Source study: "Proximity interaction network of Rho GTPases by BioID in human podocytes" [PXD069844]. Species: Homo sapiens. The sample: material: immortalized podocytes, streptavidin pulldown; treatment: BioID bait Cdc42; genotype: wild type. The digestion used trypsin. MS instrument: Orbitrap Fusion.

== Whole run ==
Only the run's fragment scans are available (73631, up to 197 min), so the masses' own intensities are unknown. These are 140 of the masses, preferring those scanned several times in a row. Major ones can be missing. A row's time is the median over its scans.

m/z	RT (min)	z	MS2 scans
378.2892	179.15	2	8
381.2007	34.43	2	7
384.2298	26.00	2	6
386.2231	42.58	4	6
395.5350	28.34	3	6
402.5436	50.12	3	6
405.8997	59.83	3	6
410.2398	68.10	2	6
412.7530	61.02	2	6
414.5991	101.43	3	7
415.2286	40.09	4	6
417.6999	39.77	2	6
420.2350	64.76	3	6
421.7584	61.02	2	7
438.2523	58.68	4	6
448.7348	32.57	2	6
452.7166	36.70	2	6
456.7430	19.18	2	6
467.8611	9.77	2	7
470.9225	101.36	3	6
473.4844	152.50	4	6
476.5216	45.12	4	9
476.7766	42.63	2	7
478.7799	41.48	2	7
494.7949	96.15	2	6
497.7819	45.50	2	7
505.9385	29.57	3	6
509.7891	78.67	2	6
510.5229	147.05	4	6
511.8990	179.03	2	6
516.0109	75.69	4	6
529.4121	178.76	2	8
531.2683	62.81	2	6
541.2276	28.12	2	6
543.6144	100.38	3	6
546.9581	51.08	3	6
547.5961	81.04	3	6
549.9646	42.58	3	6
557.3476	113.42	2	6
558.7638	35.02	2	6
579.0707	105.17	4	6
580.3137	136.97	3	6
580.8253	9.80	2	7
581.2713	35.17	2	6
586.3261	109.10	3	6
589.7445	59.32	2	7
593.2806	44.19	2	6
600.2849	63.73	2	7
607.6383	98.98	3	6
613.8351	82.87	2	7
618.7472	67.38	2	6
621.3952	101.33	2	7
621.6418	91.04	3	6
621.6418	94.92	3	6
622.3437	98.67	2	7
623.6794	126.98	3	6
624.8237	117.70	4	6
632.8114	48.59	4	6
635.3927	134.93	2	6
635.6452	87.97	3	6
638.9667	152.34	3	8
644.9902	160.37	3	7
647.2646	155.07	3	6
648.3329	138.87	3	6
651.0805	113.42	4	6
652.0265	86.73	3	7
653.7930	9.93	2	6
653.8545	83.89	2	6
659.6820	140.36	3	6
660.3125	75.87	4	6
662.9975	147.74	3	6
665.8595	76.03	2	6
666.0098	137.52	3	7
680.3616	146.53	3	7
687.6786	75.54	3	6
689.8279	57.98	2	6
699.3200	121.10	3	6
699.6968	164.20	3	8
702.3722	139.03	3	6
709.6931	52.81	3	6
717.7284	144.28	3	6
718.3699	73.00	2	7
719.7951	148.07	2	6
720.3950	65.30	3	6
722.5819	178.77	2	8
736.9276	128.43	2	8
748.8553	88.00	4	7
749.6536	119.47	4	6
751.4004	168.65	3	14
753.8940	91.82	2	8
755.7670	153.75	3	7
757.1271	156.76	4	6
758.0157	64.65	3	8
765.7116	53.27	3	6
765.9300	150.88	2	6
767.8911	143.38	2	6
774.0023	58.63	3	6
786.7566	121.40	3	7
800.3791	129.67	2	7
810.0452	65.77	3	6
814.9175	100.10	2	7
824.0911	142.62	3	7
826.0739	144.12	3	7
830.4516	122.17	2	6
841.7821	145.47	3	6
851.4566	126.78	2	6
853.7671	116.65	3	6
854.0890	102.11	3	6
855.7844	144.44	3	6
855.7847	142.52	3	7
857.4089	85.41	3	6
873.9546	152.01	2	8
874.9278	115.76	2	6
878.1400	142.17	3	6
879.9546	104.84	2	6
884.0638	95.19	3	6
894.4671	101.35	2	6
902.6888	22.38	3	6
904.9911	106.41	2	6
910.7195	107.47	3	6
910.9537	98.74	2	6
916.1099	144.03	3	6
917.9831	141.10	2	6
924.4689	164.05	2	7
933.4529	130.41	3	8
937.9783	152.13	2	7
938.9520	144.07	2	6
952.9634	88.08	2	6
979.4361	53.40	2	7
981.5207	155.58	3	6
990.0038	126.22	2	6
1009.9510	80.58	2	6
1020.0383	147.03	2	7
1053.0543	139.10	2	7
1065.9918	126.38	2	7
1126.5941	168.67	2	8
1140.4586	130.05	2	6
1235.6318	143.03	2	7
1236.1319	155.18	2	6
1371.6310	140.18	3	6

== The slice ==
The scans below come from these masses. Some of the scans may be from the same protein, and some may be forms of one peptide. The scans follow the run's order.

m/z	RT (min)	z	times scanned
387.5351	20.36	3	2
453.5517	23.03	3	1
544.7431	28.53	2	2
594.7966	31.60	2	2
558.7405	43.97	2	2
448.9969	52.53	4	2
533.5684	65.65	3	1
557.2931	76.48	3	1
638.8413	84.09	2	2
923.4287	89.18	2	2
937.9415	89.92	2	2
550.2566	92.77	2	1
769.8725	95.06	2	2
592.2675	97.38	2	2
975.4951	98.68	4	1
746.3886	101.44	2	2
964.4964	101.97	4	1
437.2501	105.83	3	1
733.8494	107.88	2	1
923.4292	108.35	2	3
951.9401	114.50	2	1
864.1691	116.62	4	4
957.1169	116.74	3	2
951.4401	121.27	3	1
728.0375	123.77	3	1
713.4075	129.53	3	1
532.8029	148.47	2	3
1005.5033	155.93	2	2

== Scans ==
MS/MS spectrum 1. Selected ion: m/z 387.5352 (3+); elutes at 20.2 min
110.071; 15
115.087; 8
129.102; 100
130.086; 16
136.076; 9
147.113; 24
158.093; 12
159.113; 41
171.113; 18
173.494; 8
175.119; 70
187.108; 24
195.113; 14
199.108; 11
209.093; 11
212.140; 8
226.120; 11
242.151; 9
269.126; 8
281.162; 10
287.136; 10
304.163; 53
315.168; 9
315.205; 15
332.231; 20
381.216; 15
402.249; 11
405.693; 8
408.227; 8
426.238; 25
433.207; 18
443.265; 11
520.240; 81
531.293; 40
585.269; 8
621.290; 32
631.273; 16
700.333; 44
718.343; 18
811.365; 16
Suggested sequence: KSVQPTSEER (very high)
Source protein: Septin-9 (SEPTIN9, Q9UHD8)
Fragment assignments:
* 175.119 = y1
* 304.163 = y2
* 433.207 = y3
* 520.240 = y4
* 621.290 = y5
* 718.343 = y6
* 315.205 = b3
* 443.265 = b4
* 158.093 = y1-17
* 287.136 = y2-17
* 700.333 = y6-18
* 199.108 = b2-17
* 426.238 = b4-17
* 159.113 = int(SV-28)
* 187.108 = int(SV)
* 226.120 = int(QP)
* 315.168 = int(SVQ)

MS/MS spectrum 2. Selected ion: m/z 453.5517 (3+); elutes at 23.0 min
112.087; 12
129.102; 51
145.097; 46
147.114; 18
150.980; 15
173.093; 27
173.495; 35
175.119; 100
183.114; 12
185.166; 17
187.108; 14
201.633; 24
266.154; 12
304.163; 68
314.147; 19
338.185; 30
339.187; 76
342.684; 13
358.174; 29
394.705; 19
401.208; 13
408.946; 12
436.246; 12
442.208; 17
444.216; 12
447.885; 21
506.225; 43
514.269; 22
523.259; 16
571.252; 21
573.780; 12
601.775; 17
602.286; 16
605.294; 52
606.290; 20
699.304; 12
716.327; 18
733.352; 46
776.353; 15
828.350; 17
Suggested sequence: unidentified

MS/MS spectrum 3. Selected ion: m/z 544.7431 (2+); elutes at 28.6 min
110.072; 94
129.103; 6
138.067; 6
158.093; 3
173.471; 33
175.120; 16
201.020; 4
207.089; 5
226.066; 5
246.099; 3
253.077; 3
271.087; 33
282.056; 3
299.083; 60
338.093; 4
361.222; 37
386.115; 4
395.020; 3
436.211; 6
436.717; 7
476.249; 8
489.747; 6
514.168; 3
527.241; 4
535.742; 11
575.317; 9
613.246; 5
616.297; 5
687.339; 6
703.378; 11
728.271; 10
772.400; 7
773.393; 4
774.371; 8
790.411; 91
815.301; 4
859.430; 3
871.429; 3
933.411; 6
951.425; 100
Suggested sequence: HC(cm)SQVDSVR (very high)
Source protein: Src substrate cortactin (CTTN, Q14247)
Fragment assignments:
* 175.120 = y1
* 361.222 = y3
* 476.249 = y4
* 575.317 = y5
* 703.378 = y6
* 790.411 = y7
* 951.425 = y8
* 299.083 = b2
* 386.115 = b3
* 613.246 = b5
* 728.271 = b6
* 815.301 = b7
* 158.093 = y1-17
* 772.400 = y7-18
* 933.411 = y8-18
* 271.087 = a2
* 535.742 = parent-18^2
* 110.072 = imm H

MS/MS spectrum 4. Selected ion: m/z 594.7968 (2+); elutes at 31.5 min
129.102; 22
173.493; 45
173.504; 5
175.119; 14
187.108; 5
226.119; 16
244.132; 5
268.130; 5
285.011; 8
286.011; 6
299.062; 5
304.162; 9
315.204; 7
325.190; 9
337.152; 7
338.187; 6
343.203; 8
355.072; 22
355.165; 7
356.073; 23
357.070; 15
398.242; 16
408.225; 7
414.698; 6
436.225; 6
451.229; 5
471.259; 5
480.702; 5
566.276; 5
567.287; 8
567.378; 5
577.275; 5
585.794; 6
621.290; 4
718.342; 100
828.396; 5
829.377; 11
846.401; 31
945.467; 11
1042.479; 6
Relative to scan 1, the neutral mass is about 28.00 Da heavier. Recurring here: that scan's y1, y2, y5 and y6. Moved by the same mass: that scan's b3 to 343.203, b4 to 471.259.
Suggested sequence: KS(fo)VQPTSEER (moderate); (fo)-KSVQPTSEER (very low)
Source protein: Septin-9 (SEPTIN9, Q9UHD8)
Fragment assignments (best match):
* 175.119 = y1
* 304.162 = y2
* 621.290 = y5
* 718.342 = y6
* 846.401 = y7
* 945.467 = y8
* 244.132 = b2
* 343.203 = b3
* 471.259 = b4
* 828.396 = y7-18
* 829.377 = y7-17
* 414.698 = y7-18^2
* 1042.479 = y9-18
* 226.119 = b2-18
* 325.190 = b3-18
* 315.204 = a3
* 585.794 = parent-18^2

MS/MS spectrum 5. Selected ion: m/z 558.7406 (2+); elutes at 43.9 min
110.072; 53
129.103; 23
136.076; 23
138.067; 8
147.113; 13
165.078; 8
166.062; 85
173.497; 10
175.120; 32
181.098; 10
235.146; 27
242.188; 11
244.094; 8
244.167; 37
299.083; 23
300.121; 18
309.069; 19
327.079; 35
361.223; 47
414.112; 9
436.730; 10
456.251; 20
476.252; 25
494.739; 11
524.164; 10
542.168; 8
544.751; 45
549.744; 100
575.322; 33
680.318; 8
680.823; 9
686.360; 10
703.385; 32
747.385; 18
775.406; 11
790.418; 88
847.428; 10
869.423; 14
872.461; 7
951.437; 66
Relative to scan 3, the neutral mass is about 27.99 Da heavier. Shared peaks include that scan's y1, y3, y4, y5, y6, y7 and y8. Shifted by that mass: scan 3's b2 to 327.079, b3 to 414.112.
Suggested sequence: (fo)-HC(cm)SQVDSVR (high)
Source protein: Src substrate cortactin (CTTN, Q14247)
Fragment assignments:
* 175.120 = y1
* 361.223 = y3
* 476.252 = y4
* 575.322 = y5
* 703.385 = y6
* 790.418 = y7
* 951.437 = y8
* 166.062 = b1
* 327.079 = b2
* 414.112 = b3
* 542.168 = b4
* 686.360 = y6-17
* 309.069 = b2-18
* 524.164 = b4-18
* 138.067 = a1
* 299.083 = a2
* 549.744 = parent-18^2
* 110.072 = imm H

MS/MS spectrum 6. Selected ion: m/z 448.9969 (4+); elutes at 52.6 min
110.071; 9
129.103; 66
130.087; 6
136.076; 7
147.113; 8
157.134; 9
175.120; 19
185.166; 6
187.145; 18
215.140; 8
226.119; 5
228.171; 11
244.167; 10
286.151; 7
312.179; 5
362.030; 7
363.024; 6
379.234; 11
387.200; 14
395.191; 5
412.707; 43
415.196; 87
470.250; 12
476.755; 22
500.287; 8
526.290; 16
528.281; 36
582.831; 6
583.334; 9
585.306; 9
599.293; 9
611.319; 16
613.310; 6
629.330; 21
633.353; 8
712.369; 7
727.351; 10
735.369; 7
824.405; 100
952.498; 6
Suggested sequence: (fo)-RTEITIVKPQESAHR (moderate); RT(fo)EITIVKPQESAHR (very low)
Source protein: Septin-9 (SEPTIN9, Q9UHD8)
Fragment assignments (best match):
* 175.120 = y1
* 312.179 = y2
* 470.250 = y4
* 599.293 = y5
* 727.351 = y6
* 824.405 = y7
* 412.707 = y7^2
* 952.498 = y8
* 476.755 = y8^2
* 526.290 = y9^2
* 582.831 = y10^2
* 633.353 = y11^2
* 286.151 = b2
* 415.196 = b3
* 528.281 = b4
* 629.330 = b5
* 611.319 = b5-18
* 387.200 = a3
* 500.287 = a4
* 187.145 = int(IT-28)
* 215.140 = int(IT)
* 226.119 = int(PQ)
* 228.171 = int(VK)
* 110.071 = imm H
* 583.334 = y10^2 isotope

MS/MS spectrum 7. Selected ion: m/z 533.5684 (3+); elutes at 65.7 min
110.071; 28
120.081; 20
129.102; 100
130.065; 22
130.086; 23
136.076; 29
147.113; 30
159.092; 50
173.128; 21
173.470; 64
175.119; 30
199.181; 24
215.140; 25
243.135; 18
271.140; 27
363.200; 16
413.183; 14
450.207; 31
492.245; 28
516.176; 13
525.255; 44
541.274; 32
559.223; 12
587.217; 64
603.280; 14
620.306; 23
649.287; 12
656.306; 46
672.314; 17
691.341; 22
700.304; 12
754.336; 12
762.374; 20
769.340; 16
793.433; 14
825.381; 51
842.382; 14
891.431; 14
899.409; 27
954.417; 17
Suggested sequence: (pyro)-QDKC(cm)ALGWDHQEK (very high)
Source protein: Src substrate cortactin (CTTN, Q14247)
Fragment assignments:
* 147.113 = y1
* 541.274 = y4
* 271.140 = y4^2
* 656.306 = y5
* 842.382 = y6
* 899.409 = y7
* 450.207 = y7^2
* 516.176 = b4
* 587.217 = b5
* 700.304 = b6
* 129.102 = y1-18
* 130.086 = y1-17
* 413.183 = y6-17^2
* 559.223 = a5
* 110.071 = imm H
* 159.092 = imm W

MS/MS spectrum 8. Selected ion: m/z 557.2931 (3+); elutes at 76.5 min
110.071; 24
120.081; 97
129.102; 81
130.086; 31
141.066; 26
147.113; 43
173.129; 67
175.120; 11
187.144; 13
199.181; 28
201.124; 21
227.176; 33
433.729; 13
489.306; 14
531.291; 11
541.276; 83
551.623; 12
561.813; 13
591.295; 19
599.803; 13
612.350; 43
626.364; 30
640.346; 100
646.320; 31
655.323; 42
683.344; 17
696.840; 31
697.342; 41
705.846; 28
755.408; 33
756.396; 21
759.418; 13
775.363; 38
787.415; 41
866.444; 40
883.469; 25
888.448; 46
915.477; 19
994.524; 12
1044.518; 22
Suggested sequence: (fo)-LRENVFQEHQTLK (moderate)
Source protein: Src substrate cortactin (CTTN, Q14247), if the peptide is right
Fragment assignments:
* 147.113 = y1
* 489.306 = y4
* 626.364 = y5
* 755.408 = y6
* 883.469 = y7
* 541.276 = b4
* 640.346 = b5
* 787.415 = b6
* 915.477 = b7
* 1044.518 = b8
* 591.295 = b9^2
* 655.323 = b10^2
* 705.846 = b11^2
* 129.102 = y1-18
* 130.086 = y1-17
* 866.444 = y7-17
* 433.729 = y7-17^2
* 646.320 = b10-18^2
* 696.840 = b11-18^2
* 612.350 = a5
* 759.418 = a6
* 551.623 = parent-17^3
* 110.071 = imm H
* 120.081 = imm F
* 697.342 = b11-18^2 isotope

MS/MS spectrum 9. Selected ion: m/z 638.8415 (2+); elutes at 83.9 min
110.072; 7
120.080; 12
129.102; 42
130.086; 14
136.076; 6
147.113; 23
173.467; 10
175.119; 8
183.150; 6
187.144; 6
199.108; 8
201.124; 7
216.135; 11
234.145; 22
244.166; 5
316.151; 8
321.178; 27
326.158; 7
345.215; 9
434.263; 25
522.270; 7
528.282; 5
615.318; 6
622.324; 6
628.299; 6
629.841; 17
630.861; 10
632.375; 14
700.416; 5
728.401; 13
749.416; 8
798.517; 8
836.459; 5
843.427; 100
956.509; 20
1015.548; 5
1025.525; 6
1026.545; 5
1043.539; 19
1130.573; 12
Suggested sequence: (fo)-RTELSIDISSK (low); RT(fo)ELSIDISSK (very low)
Source protein: Septin-9 (SEPTIN9, Q9UHD8), if the peptide is right
Fragment assignments (best match):
* 147.113 = y1
* 234.145 = y2
* 321.178 = y3
* 434.263 = y4
* 749.416 = y7
* 528.282 = b4
* 615.318 = b5
* 728.401 = b6
* 843.427 = b7
* 956.509 = b8
* 1043.539 = b9
* 522.270 = b9^2
* 1130.573 = b10
* 129.102 = y1-18
* 130.086 = y1-17
* 216.135 = y2-18
* 1025.525 = b9-18
* 1015.548 = a9
* 629.841 = parent-18^2
* 201.124 = int(LS)
* 316.151 = int(SID)

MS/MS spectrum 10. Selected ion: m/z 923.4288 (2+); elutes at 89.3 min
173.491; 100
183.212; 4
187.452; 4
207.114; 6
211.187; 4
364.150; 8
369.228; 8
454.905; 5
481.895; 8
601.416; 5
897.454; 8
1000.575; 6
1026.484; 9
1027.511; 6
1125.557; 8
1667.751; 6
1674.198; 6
Suggested sequence: SFEVEEVETPNS(fo)TPPR (very low); SFEVEEVETPNST(fo)PPR (very low); SFEVEEVET(fo)PNSTPPR (very low)
Source protein: Septin-9 (SEPTIN9, Q9UHD8), if the peptide is right
Fragment assignments (best match):
* 369.228 = y3
* 897.454 = y8
* 1026.484 = y9
* 1125.557 = y10
* 364.150 = b3
* 207.114 = a2

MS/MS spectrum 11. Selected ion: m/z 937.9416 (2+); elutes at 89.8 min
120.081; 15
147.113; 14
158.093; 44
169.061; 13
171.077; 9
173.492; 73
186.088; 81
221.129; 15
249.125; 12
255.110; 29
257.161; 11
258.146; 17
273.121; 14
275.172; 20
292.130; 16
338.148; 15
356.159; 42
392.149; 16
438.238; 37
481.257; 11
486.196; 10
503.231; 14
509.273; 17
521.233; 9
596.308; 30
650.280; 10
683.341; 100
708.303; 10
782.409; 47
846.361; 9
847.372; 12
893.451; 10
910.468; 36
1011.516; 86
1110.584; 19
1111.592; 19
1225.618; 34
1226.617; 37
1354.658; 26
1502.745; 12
Suggested sequence: NASTFEDVTQVSSAYQK (very high)
Source protein: Src substrate cortactin (CTTN, Q14247)
Fragment assignments:
* 147.113 = y1
* 275.172 = y2
* 438.238 = y3
* 509.273 = y4
* 596.308 = y5
* 683.341 = y6
* 782.409 = y7
* 910.468 = y8
* 1011.516 = y9
* 1110.584 = y10
* 1225.618 = y11
* 1354.658 = y12
* 186.088 = b2
* 273.121 = b3
* 521.233 = b5
* 650.280 = b6
* 257.161 = y2-18
* 258.146 = y2-17
* 893.451 = y8-17
* 169.061 = b2-17
* 255.110 = b3-18
* 356.159 = b4-18
* 503.231 = b5-18
* 846.361 = b8-18
* 158.093 = a2
* 221.129 = int(TF-28)
* 249.125 = int(TF)
* 292.130 = int(YQ)
* 392.149 = int(FED)
* 120.081 = imm F
* 1111.592 = y10 isotope
* 1226.617 = y11 isotope

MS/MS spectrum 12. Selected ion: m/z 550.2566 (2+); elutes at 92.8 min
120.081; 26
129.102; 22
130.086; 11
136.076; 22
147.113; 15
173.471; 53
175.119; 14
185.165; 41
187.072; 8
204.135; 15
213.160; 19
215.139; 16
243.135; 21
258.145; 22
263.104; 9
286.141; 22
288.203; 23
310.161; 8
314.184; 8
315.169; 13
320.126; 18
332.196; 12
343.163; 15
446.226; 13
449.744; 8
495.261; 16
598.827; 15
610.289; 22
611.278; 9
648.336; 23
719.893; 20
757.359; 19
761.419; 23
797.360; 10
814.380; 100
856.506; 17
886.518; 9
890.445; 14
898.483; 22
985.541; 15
Suggested sequence: (fo)-SAVGFDYQGK (high)
Source protein: Src substrate cortactin (CTTN, Q14247)
Fragment assignments:
* 147.113 = y1
* 204.135 = y2
* 332.196 = y3
* 495.261 = y4
* 610.289 = y5
* 757.359 = y6
* 814.380 = y7
* 187.072 = b2
* 286.141 = b3
* 343.163 = b4
* 129.102 = y1-18
* 130.086 = y1-17
* 314.184 = y3-18
* 315.169 = y3-17
* 797.360 = y7-17
* 258.145 = a3
* 263.104 = int(FD)
* 320.126 = int(GFD)
* 120.081 = imm F
* 136.076 = imm Y

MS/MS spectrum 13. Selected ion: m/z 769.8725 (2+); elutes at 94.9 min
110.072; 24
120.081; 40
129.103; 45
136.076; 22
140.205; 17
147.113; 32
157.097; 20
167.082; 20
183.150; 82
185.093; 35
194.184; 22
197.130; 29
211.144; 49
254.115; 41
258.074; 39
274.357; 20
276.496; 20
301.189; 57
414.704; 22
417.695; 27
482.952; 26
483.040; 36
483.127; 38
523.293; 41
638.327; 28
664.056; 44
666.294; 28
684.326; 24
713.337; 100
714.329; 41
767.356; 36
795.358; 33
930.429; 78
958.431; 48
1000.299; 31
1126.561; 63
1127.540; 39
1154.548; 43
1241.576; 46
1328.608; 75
Suggested sequence: LPSS(fo)PVYEDAASFK (moderate); LPS(fo)SPVYEDAASFK (very low)
Source protein: Src substrate cortactin (CTTN, Q14247), if the peptide is right
Fragment assignments (best match):
* 147.113 = y1
* 523.293 = y5
* 638.327 = y6
* 767.356 = y7
* 930.429 = y8
* 1126.561 = y10
* 1241.576 = y11
* 1328.608 = y12
* 713.337 = y13^2
* 211.144 = b2
* 129.103 = y1-18
* 183.150 = a2
* 157.097 = int(PS-28)
* 167.082 = int(PS-18)
* 185.093 = int(PS)
* 197.130 = int(PV)
* 120.081 = imm F
* 136.076 = imm Y

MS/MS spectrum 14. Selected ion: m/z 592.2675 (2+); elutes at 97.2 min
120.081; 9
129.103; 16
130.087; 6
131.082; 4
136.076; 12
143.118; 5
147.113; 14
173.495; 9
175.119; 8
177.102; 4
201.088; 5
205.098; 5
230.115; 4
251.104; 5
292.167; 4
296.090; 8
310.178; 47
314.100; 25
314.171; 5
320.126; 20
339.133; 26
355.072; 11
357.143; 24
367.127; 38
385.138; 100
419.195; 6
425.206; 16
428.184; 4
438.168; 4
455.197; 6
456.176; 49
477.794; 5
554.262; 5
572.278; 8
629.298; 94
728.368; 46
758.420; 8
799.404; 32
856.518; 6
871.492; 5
Suggested sequence: (pyro)-QDSAAVGFDYK (very high)
Source protein: Src substrate cortactin (CTTN, Q14247)
Fragment assignments:
* 147.113 = y1
* 310.178 = y2
* 425.206 = y3
* 572.278 = y4
* 629.298 = y5
* 728.368 = y6
* 799.404 = y7
* 314.100 = b3
* 385.138 = b4
* 456.176 = b5
* 129.103 = y1-18
* 130.087 = y1-17
* 292.167 = y2-18
* 554.262 = y4-18
* 296.090 = b3-18
* 367.127 = b4-18
* 438.168 = b5-18
* 357.143 = a4
* 428.184 = a5
* 177.102 = int(GF-28)
* 205.098 = int(GF)
* 230.115 = int(SAA)
* 320.126 = int(GFD)
* 419.195 = int(VGFD)
* 120.081 = imm F
* 136.076 = imm Y

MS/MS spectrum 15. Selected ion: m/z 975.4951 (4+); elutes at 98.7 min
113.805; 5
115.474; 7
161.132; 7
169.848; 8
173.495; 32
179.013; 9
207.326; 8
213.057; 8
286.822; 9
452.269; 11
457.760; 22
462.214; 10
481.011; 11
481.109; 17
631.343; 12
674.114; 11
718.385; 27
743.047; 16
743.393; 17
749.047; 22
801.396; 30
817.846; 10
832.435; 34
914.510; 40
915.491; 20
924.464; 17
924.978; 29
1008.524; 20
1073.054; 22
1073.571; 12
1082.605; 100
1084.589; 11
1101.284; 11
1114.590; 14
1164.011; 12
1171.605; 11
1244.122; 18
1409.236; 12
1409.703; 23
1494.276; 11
Suggested sequence: no confident match

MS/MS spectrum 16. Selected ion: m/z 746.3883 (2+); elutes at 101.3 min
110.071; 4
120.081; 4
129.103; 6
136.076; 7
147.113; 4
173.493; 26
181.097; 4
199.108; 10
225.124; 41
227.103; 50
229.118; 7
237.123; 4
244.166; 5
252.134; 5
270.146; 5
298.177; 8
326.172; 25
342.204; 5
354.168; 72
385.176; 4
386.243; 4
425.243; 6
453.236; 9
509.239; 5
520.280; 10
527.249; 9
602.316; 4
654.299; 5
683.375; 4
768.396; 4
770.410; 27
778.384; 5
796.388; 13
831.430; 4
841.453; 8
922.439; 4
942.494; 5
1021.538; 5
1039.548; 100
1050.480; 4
Suggested sequence: (fo)-VPEVPTAPATDAAPK (high)
Source protein: Septin-9 (SEPTIN9, Q9UHD8)
Fragment assignments:
* 147.113 = y1
* 244.166 = y2
* 386.243 = y4
* 602.316 = y6
* 770.410 = y8
* 841.453 = y9
* 942.494 = y10
* 1039.548 = y11
* 520.280 = y11^2
* 225.124 = b2
* 354.168 = b3
* 453.236 = b4
* 129.103 = y1-18
* 298.177 = y3-17
* 1021.538 = y11-18
* 326.172 = a3
* 425.243 = a4
* 181.097 = int(PT-18)
* 199.108 = int(PT)
* 227.103 = int(PE)
* 229.118 = int(EV)
* 252.134 = int(PTA-18)
* 270.146 = int(PTA)
* 385.176 = int(PATD)
* 527.249 = int(PATDAA)

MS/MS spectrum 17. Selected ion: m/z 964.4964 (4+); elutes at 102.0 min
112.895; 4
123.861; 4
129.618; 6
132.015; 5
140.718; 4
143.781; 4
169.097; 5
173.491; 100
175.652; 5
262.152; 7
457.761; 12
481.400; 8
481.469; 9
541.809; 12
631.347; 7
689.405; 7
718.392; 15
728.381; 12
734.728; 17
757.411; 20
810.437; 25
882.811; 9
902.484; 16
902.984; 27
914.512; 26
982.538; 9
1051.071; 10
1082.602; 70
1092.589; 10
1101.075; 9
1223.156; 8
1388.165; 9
Suggested sequence: RVEIQMPKPAEAPTAPSPAQTLENSEPAPVSQLQSR (high)
Source protein: Septin-9 (SEPTIN9, Q9UHD8)
Fragment assignments:
* 262.152 = y2
* 631.347 = y5
* 718.392 = y6
* 914.512 = y8
* 457.761 = y8^2
* 1082.602 = y10
* 541.809 = y10^2
* 757.411 = b6
* 982.538 = b8
* 810.437 = b15^2
* 902.484 = b17^2
* 1101.075 = b21^2
* 169.097 = int(PA)
* 902.984 = b17^2 isotope

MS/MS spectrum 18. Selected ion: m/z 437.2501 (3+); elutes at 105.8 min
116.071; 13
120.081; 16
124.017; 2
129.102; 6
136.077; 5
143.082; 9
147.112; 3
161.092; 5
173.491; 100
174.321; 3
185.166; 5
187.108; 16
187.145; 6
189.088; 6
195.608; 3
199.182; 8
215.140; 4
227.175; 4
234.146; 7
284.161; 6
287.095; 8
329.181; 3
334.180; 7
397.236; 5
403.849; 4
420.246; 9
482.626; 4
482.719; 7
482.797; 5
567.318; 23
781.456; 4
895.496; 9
Suggested sequence: STLINTLFK(cm)SK (moderate)
Source protein: Septin-9 (SEPTIN9, Q9UHD8), if the peptide is right
Fragment assignments:
* 147.112 = y1
* 234.146 = y2
* 420.246 = y3
* 567.318 = y4
* 284.161 = y4^2
* 781.456 = y6
* 895.496 = y7
* 189.088 = b2
* 129.102 = y1-18
* 161.092 = a2
* 120.081 = imm F

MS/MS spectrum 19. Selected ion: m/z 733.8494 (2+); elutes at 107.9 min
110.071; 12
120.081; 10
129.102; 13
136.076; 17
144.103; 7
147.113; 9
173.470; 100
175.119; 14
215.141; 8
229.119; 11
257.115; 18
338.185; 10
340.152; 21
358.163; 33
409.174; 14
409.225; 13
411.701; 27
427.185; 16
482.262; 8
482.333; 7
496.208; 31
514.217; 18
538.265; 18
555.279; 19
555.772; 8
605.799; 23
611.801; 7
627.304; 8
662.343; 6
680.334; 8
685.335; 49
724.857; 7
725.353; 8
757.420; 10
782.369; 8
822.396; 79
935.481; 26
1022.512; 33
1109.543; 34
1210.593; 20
Suggested sequence: (fo)-DITSSIHFEAYR (high)
Source protein: Septin-9 (SEPTIN9, Q9UHD8)
Fragment assignments:
* 175.119 = y1
* 338.185 = y2
* 409.225 = y3
* 538.265 = y4
* 685.335 = y5
* 822.396 = y6
* 411.701 = y6^2
* 935.481 = y7
* 1022.512 = y8
* 1109.543 = y9
* 555.279 = y9^2
* 1210.593 = y10
* 605.799 = y10^2
* 662.343 = y11^2
* 257.115 = b2
* 358.163 = b3
* 782.369 = b7
* 340.152 = b3-18
* 427.185 = b4-18
* 514.217 = b5-18
* 627.304 = b6-18
* 229.119 = a2
* 215.141 = int(IT)
* 110.071 = imm H
* 120.081 = imm F
* 136.076 = imm Y

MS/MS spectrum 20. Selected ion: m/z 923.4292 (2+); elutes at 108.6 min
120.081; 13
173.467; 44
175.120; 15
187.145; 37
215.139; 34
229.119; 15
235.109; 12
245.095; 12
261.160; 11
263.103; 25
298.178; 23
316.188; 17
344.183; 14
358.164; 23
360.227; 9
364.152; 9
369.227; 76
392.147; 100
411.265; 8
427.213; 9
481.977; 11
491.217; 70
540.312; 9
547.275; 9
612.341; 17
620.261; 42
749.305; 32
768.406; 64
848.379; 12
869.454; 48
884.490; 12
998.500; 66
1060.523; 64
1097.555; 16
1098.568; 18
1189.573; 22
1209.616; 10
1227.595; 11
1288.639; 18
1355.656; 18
Suggested sequence: (fo)-SFEVEEVETPNSTPPR (high)
Source protein: Septin-9 (SEPTIN9, Q9UHD8)
Fragment assignments:
* 175.120 = y1
* 369.227 = y3
* 768.406 = y7
* 869.454 = y8
* 998.500 = y9
* 1355.656 = y12
* 263.103 = b2
* 392.147 = b3
* 491.217 = b4
* 620.261 = b5
* 749.305 = b6
* 848.379 = b7
* 245.095 = b2-18
* 235.109 = a2
* 364.152 = a3
* 229.119 = int(EV)
* 358.164 = int(EVE)
* 120.081 = imm F

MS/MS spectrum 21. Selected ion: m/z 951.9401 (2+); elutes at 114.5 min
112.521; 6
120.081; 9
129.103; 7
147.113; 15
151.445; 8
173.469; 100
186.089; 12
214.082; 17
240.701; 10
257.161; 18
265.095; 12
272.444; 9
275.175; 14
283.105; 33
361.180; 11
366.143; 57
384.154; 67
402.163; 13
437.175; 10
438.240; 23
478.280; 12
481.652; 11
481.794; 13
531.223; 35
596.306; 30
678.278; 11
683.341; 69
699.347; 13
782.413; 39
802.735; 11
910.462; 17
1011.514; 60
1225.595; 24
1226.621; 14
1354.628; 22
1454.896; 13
Against scan 11, this peptide measures about 28.00 Da heavier. Recurring here: scan 11's y2, y3, y5, y6, y7, y8, y9 and y11. Moved by the same mass: scan 11's b2 to 214.082, b6 to 678.278.
Suggested sequence: (fo)-NASTFEDVTQVSSAYQK (high)
Source protein: Src substrate cortactin (CTTN, Q14247)
Fragment assignments:
* 147.113 = y1
* 275.175 = y2
* 438.240 = y3
* 596.306 = y5
* 683.341 = y6
* 782.413 = y7
* 910.462 = y8
* 1011.514 = y9
* 1225.595 = y11
* 1354.628 = y12
* 214.082 = b2
* 402.163 = b4
* 678.278 = b6
* 129.103 = y1-18
* 257.161 = y2-18
* 283.105 = b3-18
* 384.154 = b4-18
* 531.223 = b5-18
* 186.089 = a2
* 120.081 = imm F

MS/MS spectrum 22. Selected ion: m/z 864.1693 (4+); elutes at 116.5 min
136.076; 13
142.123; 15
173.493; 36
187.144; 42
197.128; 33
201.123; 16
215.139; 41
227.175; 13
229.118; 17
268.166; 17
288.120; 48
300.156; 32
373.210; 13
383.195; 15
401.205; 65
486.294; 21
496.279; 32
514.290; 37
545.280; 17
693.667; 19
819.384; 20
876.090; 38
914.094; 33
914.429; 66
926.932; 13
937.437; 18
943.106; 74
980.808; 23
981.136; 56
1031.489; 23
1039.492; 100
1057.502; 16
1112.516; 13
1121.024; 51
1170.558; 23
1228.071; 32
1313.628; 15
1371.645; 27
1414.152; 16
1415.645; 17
Suggested sequence: ITADLLSN(deam)GIDVYPQKEFDEDSEDRLVNEK (moderate)
Source protein: Septin-9 (SEPTIN9, Q9UHD8), if the peptide is right
Fragment assignments:
* 545.280 = y9^2
* 926.932 = y15^2
* 1039.492 = y17^2
* 1121.024 = y18^2
* 1170.558 = y19^2
* 1228.071 = y20^2
* 914.094 = y23^3
* 1414.152 = y24^2
* 943.106 = y24^3
* 980.808 = y25^3
* 215.139 = b2
* 401.205 = b4
* 514.290 = b5
* 1112.516 = y18-17^2
* 197.128 = b2-18
* 268.166 = b3-18
* 383.195 = b4-18
* 496.279 = b5-18
* 187.144 = a2
* 373.210 = a4
* 486.294 = a5
* 201.123 = int(LS)
* 227.175 = int(LL)
* 229.118 = int(DL)
* 288.120 = int(TAD)
* 300.156 = int(ADL)
* 136.076 = imm Y
* 914.429 = y23^3 isotope
* 981.136 = y25^3 isotope

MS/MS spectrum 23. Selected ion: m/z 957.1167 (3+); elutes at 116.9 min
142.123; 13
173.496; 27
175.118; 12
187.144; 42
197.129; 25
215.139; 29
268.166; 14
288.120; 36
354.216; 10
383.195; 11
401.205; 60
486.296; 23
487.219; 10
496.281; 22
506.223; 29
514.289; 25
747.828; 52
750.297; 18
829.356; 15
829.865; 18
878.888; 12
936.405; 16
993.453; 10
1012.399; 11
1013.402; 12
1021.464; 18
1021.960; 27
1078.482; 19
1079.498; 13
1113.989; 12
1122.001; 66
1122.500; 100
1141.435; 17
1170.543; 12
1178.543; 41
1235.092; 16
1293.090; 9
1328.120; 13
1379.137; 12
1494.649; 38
Suggested sequence: ITADLLSNGIDVYPQKEFDEDSEDR (very high)
Source protein: Septin-9 (SEPTIN9, Q9UHD8)
Fragment assignments:
* 175.118 = y1
* 506.223 = y4
* 750.297 = y6
* 1012.399 = y8
* 1141.435 = y9
* 1494.649 = y12
* 747.828 = y12^2
* 829.356 = y13^2
* 878.888 = y14^2
* 936.405 = y15^2
* 1021.464 = y17^2
* 1078.482 = y18^2
* 1122.001 = y19^2
* 1178.543 = y20^2
* 1235.092 = y21^2
* 1328.120 = y23^2
* 215.139 = b2
* 401.205 = b4
* 514.289 = b5
* 197.129 = b2-18
* 268.166 = b3-18
* 383.195 = b4-18
* 496.281 = b5-18
* 187.144 = a2
* 486.296 = a5
* 288.120 = int(TAD)
* 354.216 = int(PQK)
* 829.865 = y13^2 isotope
* 1013.402 = y8 isotope
* 1021.960 = y17^2 isotope
* 1122.500 = y19^2 isotope

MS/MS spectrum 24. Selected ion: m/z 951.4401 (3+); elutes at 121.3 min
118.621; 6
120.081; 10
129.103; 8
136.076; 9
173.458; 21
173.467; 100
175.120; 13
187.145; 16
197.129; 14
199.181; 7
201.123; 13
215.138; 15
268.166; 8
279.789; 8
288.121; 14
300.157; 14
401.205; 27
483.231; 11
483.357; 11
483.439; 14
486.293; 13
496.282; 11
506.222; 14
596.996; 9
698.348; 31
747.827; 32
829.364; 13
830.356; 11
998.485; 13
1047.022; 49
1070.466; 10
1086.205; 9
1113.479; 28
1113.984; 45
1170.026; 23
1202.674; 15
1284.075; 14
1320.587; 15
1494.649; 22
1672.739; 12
Suggested sequence: ITADLLSN(-nh3)GIDVYPQKEFDEDSEDR (very low)
Source protein: Septin-9 (SEPTIN9, Q9UHD8), if the peptide is right
Fragment assignments:
* 175.120 = y1
* 506.222 = y4
* 1494.649 = y12
* 747.827 = y12^2
* 829.364 = y13^2
* 1113.479 = y19^2
* 1170.026 = y20^2
* 1284.075 = y22^2
* 215.138 = b2
* 401.205 = b4
* 197.129 = b2-18
* 268.166 = b3-18
* 496.282 = b5-18
* 187.145 = a2
* 288.121 = int(TAD)
* 300.157 = int(ADL)
* 120.081 = imm F
* 136.076 = imm Y
* 1113.984 = y19^2 isotope

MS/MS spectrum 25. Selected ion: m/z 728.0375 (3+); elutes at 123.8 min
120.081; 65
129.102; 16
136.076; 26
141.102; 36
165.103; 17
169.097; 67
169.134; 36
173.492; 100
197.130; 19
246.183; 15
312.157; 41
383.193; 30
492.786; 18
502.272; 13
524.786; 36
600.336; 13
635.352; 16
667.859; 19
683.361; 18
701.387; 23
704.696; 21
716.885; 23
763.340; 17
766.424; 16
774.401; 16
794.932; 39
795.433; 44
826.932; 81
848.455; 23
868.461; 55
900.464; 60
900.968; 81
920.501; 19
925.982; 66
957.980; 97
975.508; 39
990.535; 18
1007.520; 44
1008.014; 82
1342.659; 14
Suggested sequence: APVDFGYVGIDSILEQM(ox)RR (high)
Source protein: Septin-9 (SEPTIN9, Q9UHD8)
Fragment assignments:
* 848.455 = y6
* 524.786 = y8^2
* 716.885 = y12^2
* 826.932 = y14^2
* 900.464 = y15^2
* 957.980 = y16^2
* 1007.520 = y17^2
* 169.097 = b2
* 383.193 = b4
* 492.786 = y8-64^2
* 794.932 = y14-64^2
* 868.461 = y15-64^2
* 925.982 = y16-64^2
* 975.508 = y17-64^2
* 141.102 = a2
* 312.157 = int(PVD)
* 120.081 = imm F
* 136.076 = imm Y
* 795.433 = y14-64^2 isotope
* 900.968 = y15^2 isotope
* 1008.014 = y17^2 isotope

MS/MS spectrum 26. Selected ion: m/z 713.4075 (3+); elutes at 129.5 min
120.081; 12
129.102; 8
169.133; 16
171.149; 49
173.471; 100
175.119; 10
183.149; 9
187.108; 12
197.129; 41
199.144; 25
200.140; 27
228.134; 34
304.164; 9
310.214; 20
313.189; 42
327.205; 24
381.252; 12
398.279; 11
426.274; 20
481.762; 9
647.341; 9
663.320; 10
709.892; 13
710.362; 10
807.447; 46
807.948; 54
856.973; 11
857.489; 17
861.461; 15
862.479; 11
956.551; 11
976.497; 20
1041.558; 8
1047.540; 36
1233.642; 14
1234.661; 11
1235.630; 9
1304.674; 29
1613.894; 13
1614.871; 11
Suggested sequence: VVNIVPVIAK(cm)ADTLTLEER (moderate)
Source protein: Septin-9 (SEPTIN9, Q9UHD8), if the peptide is right
Fragment assignments:
* 175.119 = y1
* 304.164 = y2
* 647.341 = y5
* 861.461 = y7
* 976.497 = y8
* 1047.540 = y9
* 1233.642 = y10
* 1304.674 = y11
* 1613.894 = y14
* 807.447 = y14^2
* 856.973 = y15^2
* 199.144 = b2
* 313.189 = b3
* 426.274 = b4
* 171.149 = a2
* 398.279 = a4
* 169.133 = int(VP-28)
* 197.129 = int(VP)
* 200.140 = int(NI-28)
* 228.134 = int(NI)
* 310.214 = int(IVP)
* 327.205 = int(VNI)
* 381.252 = int(PVIA)
* 807.948 = y14^2 isotope

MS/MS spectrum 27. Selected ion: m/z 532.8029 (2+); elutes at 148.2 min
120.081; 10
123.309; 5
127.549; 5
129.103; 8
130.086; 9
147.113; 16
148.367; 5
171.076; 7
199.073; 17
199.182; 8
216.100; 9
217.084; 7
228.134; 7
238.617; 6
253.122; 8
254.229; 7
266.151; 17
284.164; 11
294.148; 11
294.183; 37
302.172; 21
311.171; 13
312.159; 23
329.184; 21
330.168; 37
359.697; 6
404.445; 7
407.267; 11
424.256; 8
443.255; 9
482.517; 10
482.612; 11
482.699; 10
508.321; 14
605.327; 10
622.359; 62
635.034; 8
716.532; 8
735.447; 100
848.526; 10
Suggested sequence: (fo)-STLINTLFK (high)
Source protein: Septin-9 (SEPTIN9, Q9UHD8)
Fragment assignments:
* 147.113 = y1
* 294.183 = y2
* 407.267 = y3
* 508.321 = y4
* 622.359 = y5
* 735.447 = y6
* 848.526 = y7
* 217.084 = b2
* 330.168 = b3
* 443.255 = b4
* 129.103 = y1-18
* 130.086 = y1-17
* 605.327 = y5-17
* 199.073 = b2-18
* 312.159 = b3-18
* 302.172 = a3
* 216.100 = int(NT)
* 228.134 = int(IN)
* 311.171 = int(INT-18)
* 329.184 = int(INT)
* 120.081 = imm F

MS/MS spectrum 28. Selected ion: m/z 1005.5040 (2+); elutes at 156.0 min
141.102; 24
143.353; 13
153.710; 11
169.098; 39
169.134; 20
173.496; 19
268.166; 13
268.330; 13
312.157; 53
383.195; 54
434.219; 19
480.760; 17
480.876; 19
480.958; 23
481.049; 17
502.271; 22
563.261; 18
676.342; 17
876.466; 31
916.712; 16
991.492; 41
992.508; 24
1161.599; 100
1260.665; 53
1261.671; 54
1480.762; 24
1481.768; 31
Relative to scan 25, this peptide measures about 172.10 Da lighter. The peaks in common include scan 25's b2 and b4. Moved by the same mass: scan 25's y6 to 676.342 (y5 here).
Suggested sequence: APVDFGYVGIDSILEQMR (very high)
Source protein: Septin-9 (SEPTIN9, Q9UHD8)
Fragment assignments:
* 434.219 = y3
* 563.261 = y4
* 676.342 = y5
* 876.466 = y7
* 991.492 = y8
* 1161.599 = y10
* 1260.665 = y11
* 1480.762 = y13
* 169.098 = b2
* 268.166 = b3
* 383.195 = b4
* 141.102 = a2
* 312.157 = int(PVD)
* 1261.671 = y11 isotope
* 1481.768 = y13 isotope

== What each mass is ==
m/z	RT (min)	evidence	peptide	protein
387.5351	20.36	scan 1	KSVQPTSEER	SEPTIN9
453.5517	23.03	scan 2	no label	-
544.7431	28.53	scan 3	HC(cm)SQVDSVR	CTTN
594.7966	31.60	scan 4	KS(fo)VQPTSEER (site uncertain)	SEPTIN9
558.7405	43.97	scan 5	(fo)-HC(cm)SQVDSVR	CTTN
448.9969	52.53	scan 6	(fo)-RTEITIVKPQESAHR (site uncertain)	SEPTIN9
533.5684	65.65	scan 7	(pyro)-QDKC(cm)ALGWDHQEK	CTTN
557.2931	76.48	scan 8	(fo)-LRENVFQEHQTLK (uncertain)	CTTN, if the peptide is right
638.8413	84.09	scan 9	(fo)-RTELSIDISSK (uncertain)	SEPTIN9, if the peptide is right
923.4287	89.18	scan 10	SFEVEEVETPNS(fo)TPPR (only a guess)	SEPTIN9, if the peptide is right
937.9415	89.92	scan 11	NASTFEDVTQVSSAYQK	CTTN
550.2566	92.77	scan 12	(fo)-SAVGFDYQGK	CTTN
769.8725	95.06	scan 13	LPSS(fo)PVYEDAASFK (uncertain)	CTTN, if the peptide is right
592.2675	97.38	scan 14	(pyro)-QDSAAVGFDYK	CTTN
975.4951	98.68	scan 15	no label	-
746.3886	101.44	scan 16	(fo)-VPEVPTAPATDAAPK	SEPTIN9
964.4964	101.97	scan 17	RVEIQMPKPAEAPTAPSPAQTLENSEPAPVSQLQSR	SEPTIN9
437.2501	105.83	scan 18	STLINTLFK(cm)SK (uncertain)	SEPTIN9, if the peptide is right
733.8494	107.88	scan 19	(fo)-DITSSIHFEAYR	SEPTIN9
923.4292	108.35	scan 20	(fo)-SFEVEEVETPNSTPPR	SEPTIN9
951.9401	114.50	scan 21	(fo)-NASTFEDVTQVSSAYQK	CTTN
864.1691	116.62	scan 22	ITADLLSN(deam)GIDVYPQKEFDEDSEDRLVNEK (uncertain)	SEPTIN9, if the peptide is right
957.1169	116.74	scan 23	ITADLLSNGIDVYPQKEFDEDSEDR	SEPTIN9
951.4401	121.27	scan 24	ITADLLSN(-nh3)GIDVYPQKEFDEDSEDR (only a guess)	SEPTIN9, if the peptide is right
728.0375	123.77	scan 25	APVDFGYVGIDSILEQM(ox)RR	SEPTIN9
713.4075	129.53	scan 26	VVNIVPVIAK(cm)ADTLTLEER (uncertain)	SEPTIN9, if the peptide is right
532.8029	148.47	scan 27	(fo)-STLINTLFK	SEPTIN9
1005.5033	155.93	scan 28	APVDFGYVGIDSILEQMR	SEPTIN9

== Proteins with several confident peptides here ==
- Scans 1, 4, 6, 16, 17, 19, 20, 23, 25, 27 and 28: 10 peptides of Septin-9 (SEPTIN9, Q9UHD8). These scans cover residues 30-45, 149-163, 172-222, 272-290, 312-320, 326-335, 461-485 and 550-561 of its 586 residues. Scans 9, 10, 18, 22, 24 and 26 may belong here too.
- Scans 3, 5, 7, 11, 12, 14 and 21: 5 peptides of Src substrate cortactin (CTTN, Q14247). These scans cover residues 111-119, 172-181, 243-255, 280-290 and 320-336 of its 550 residues. Scans 8 and 13 may belong here too.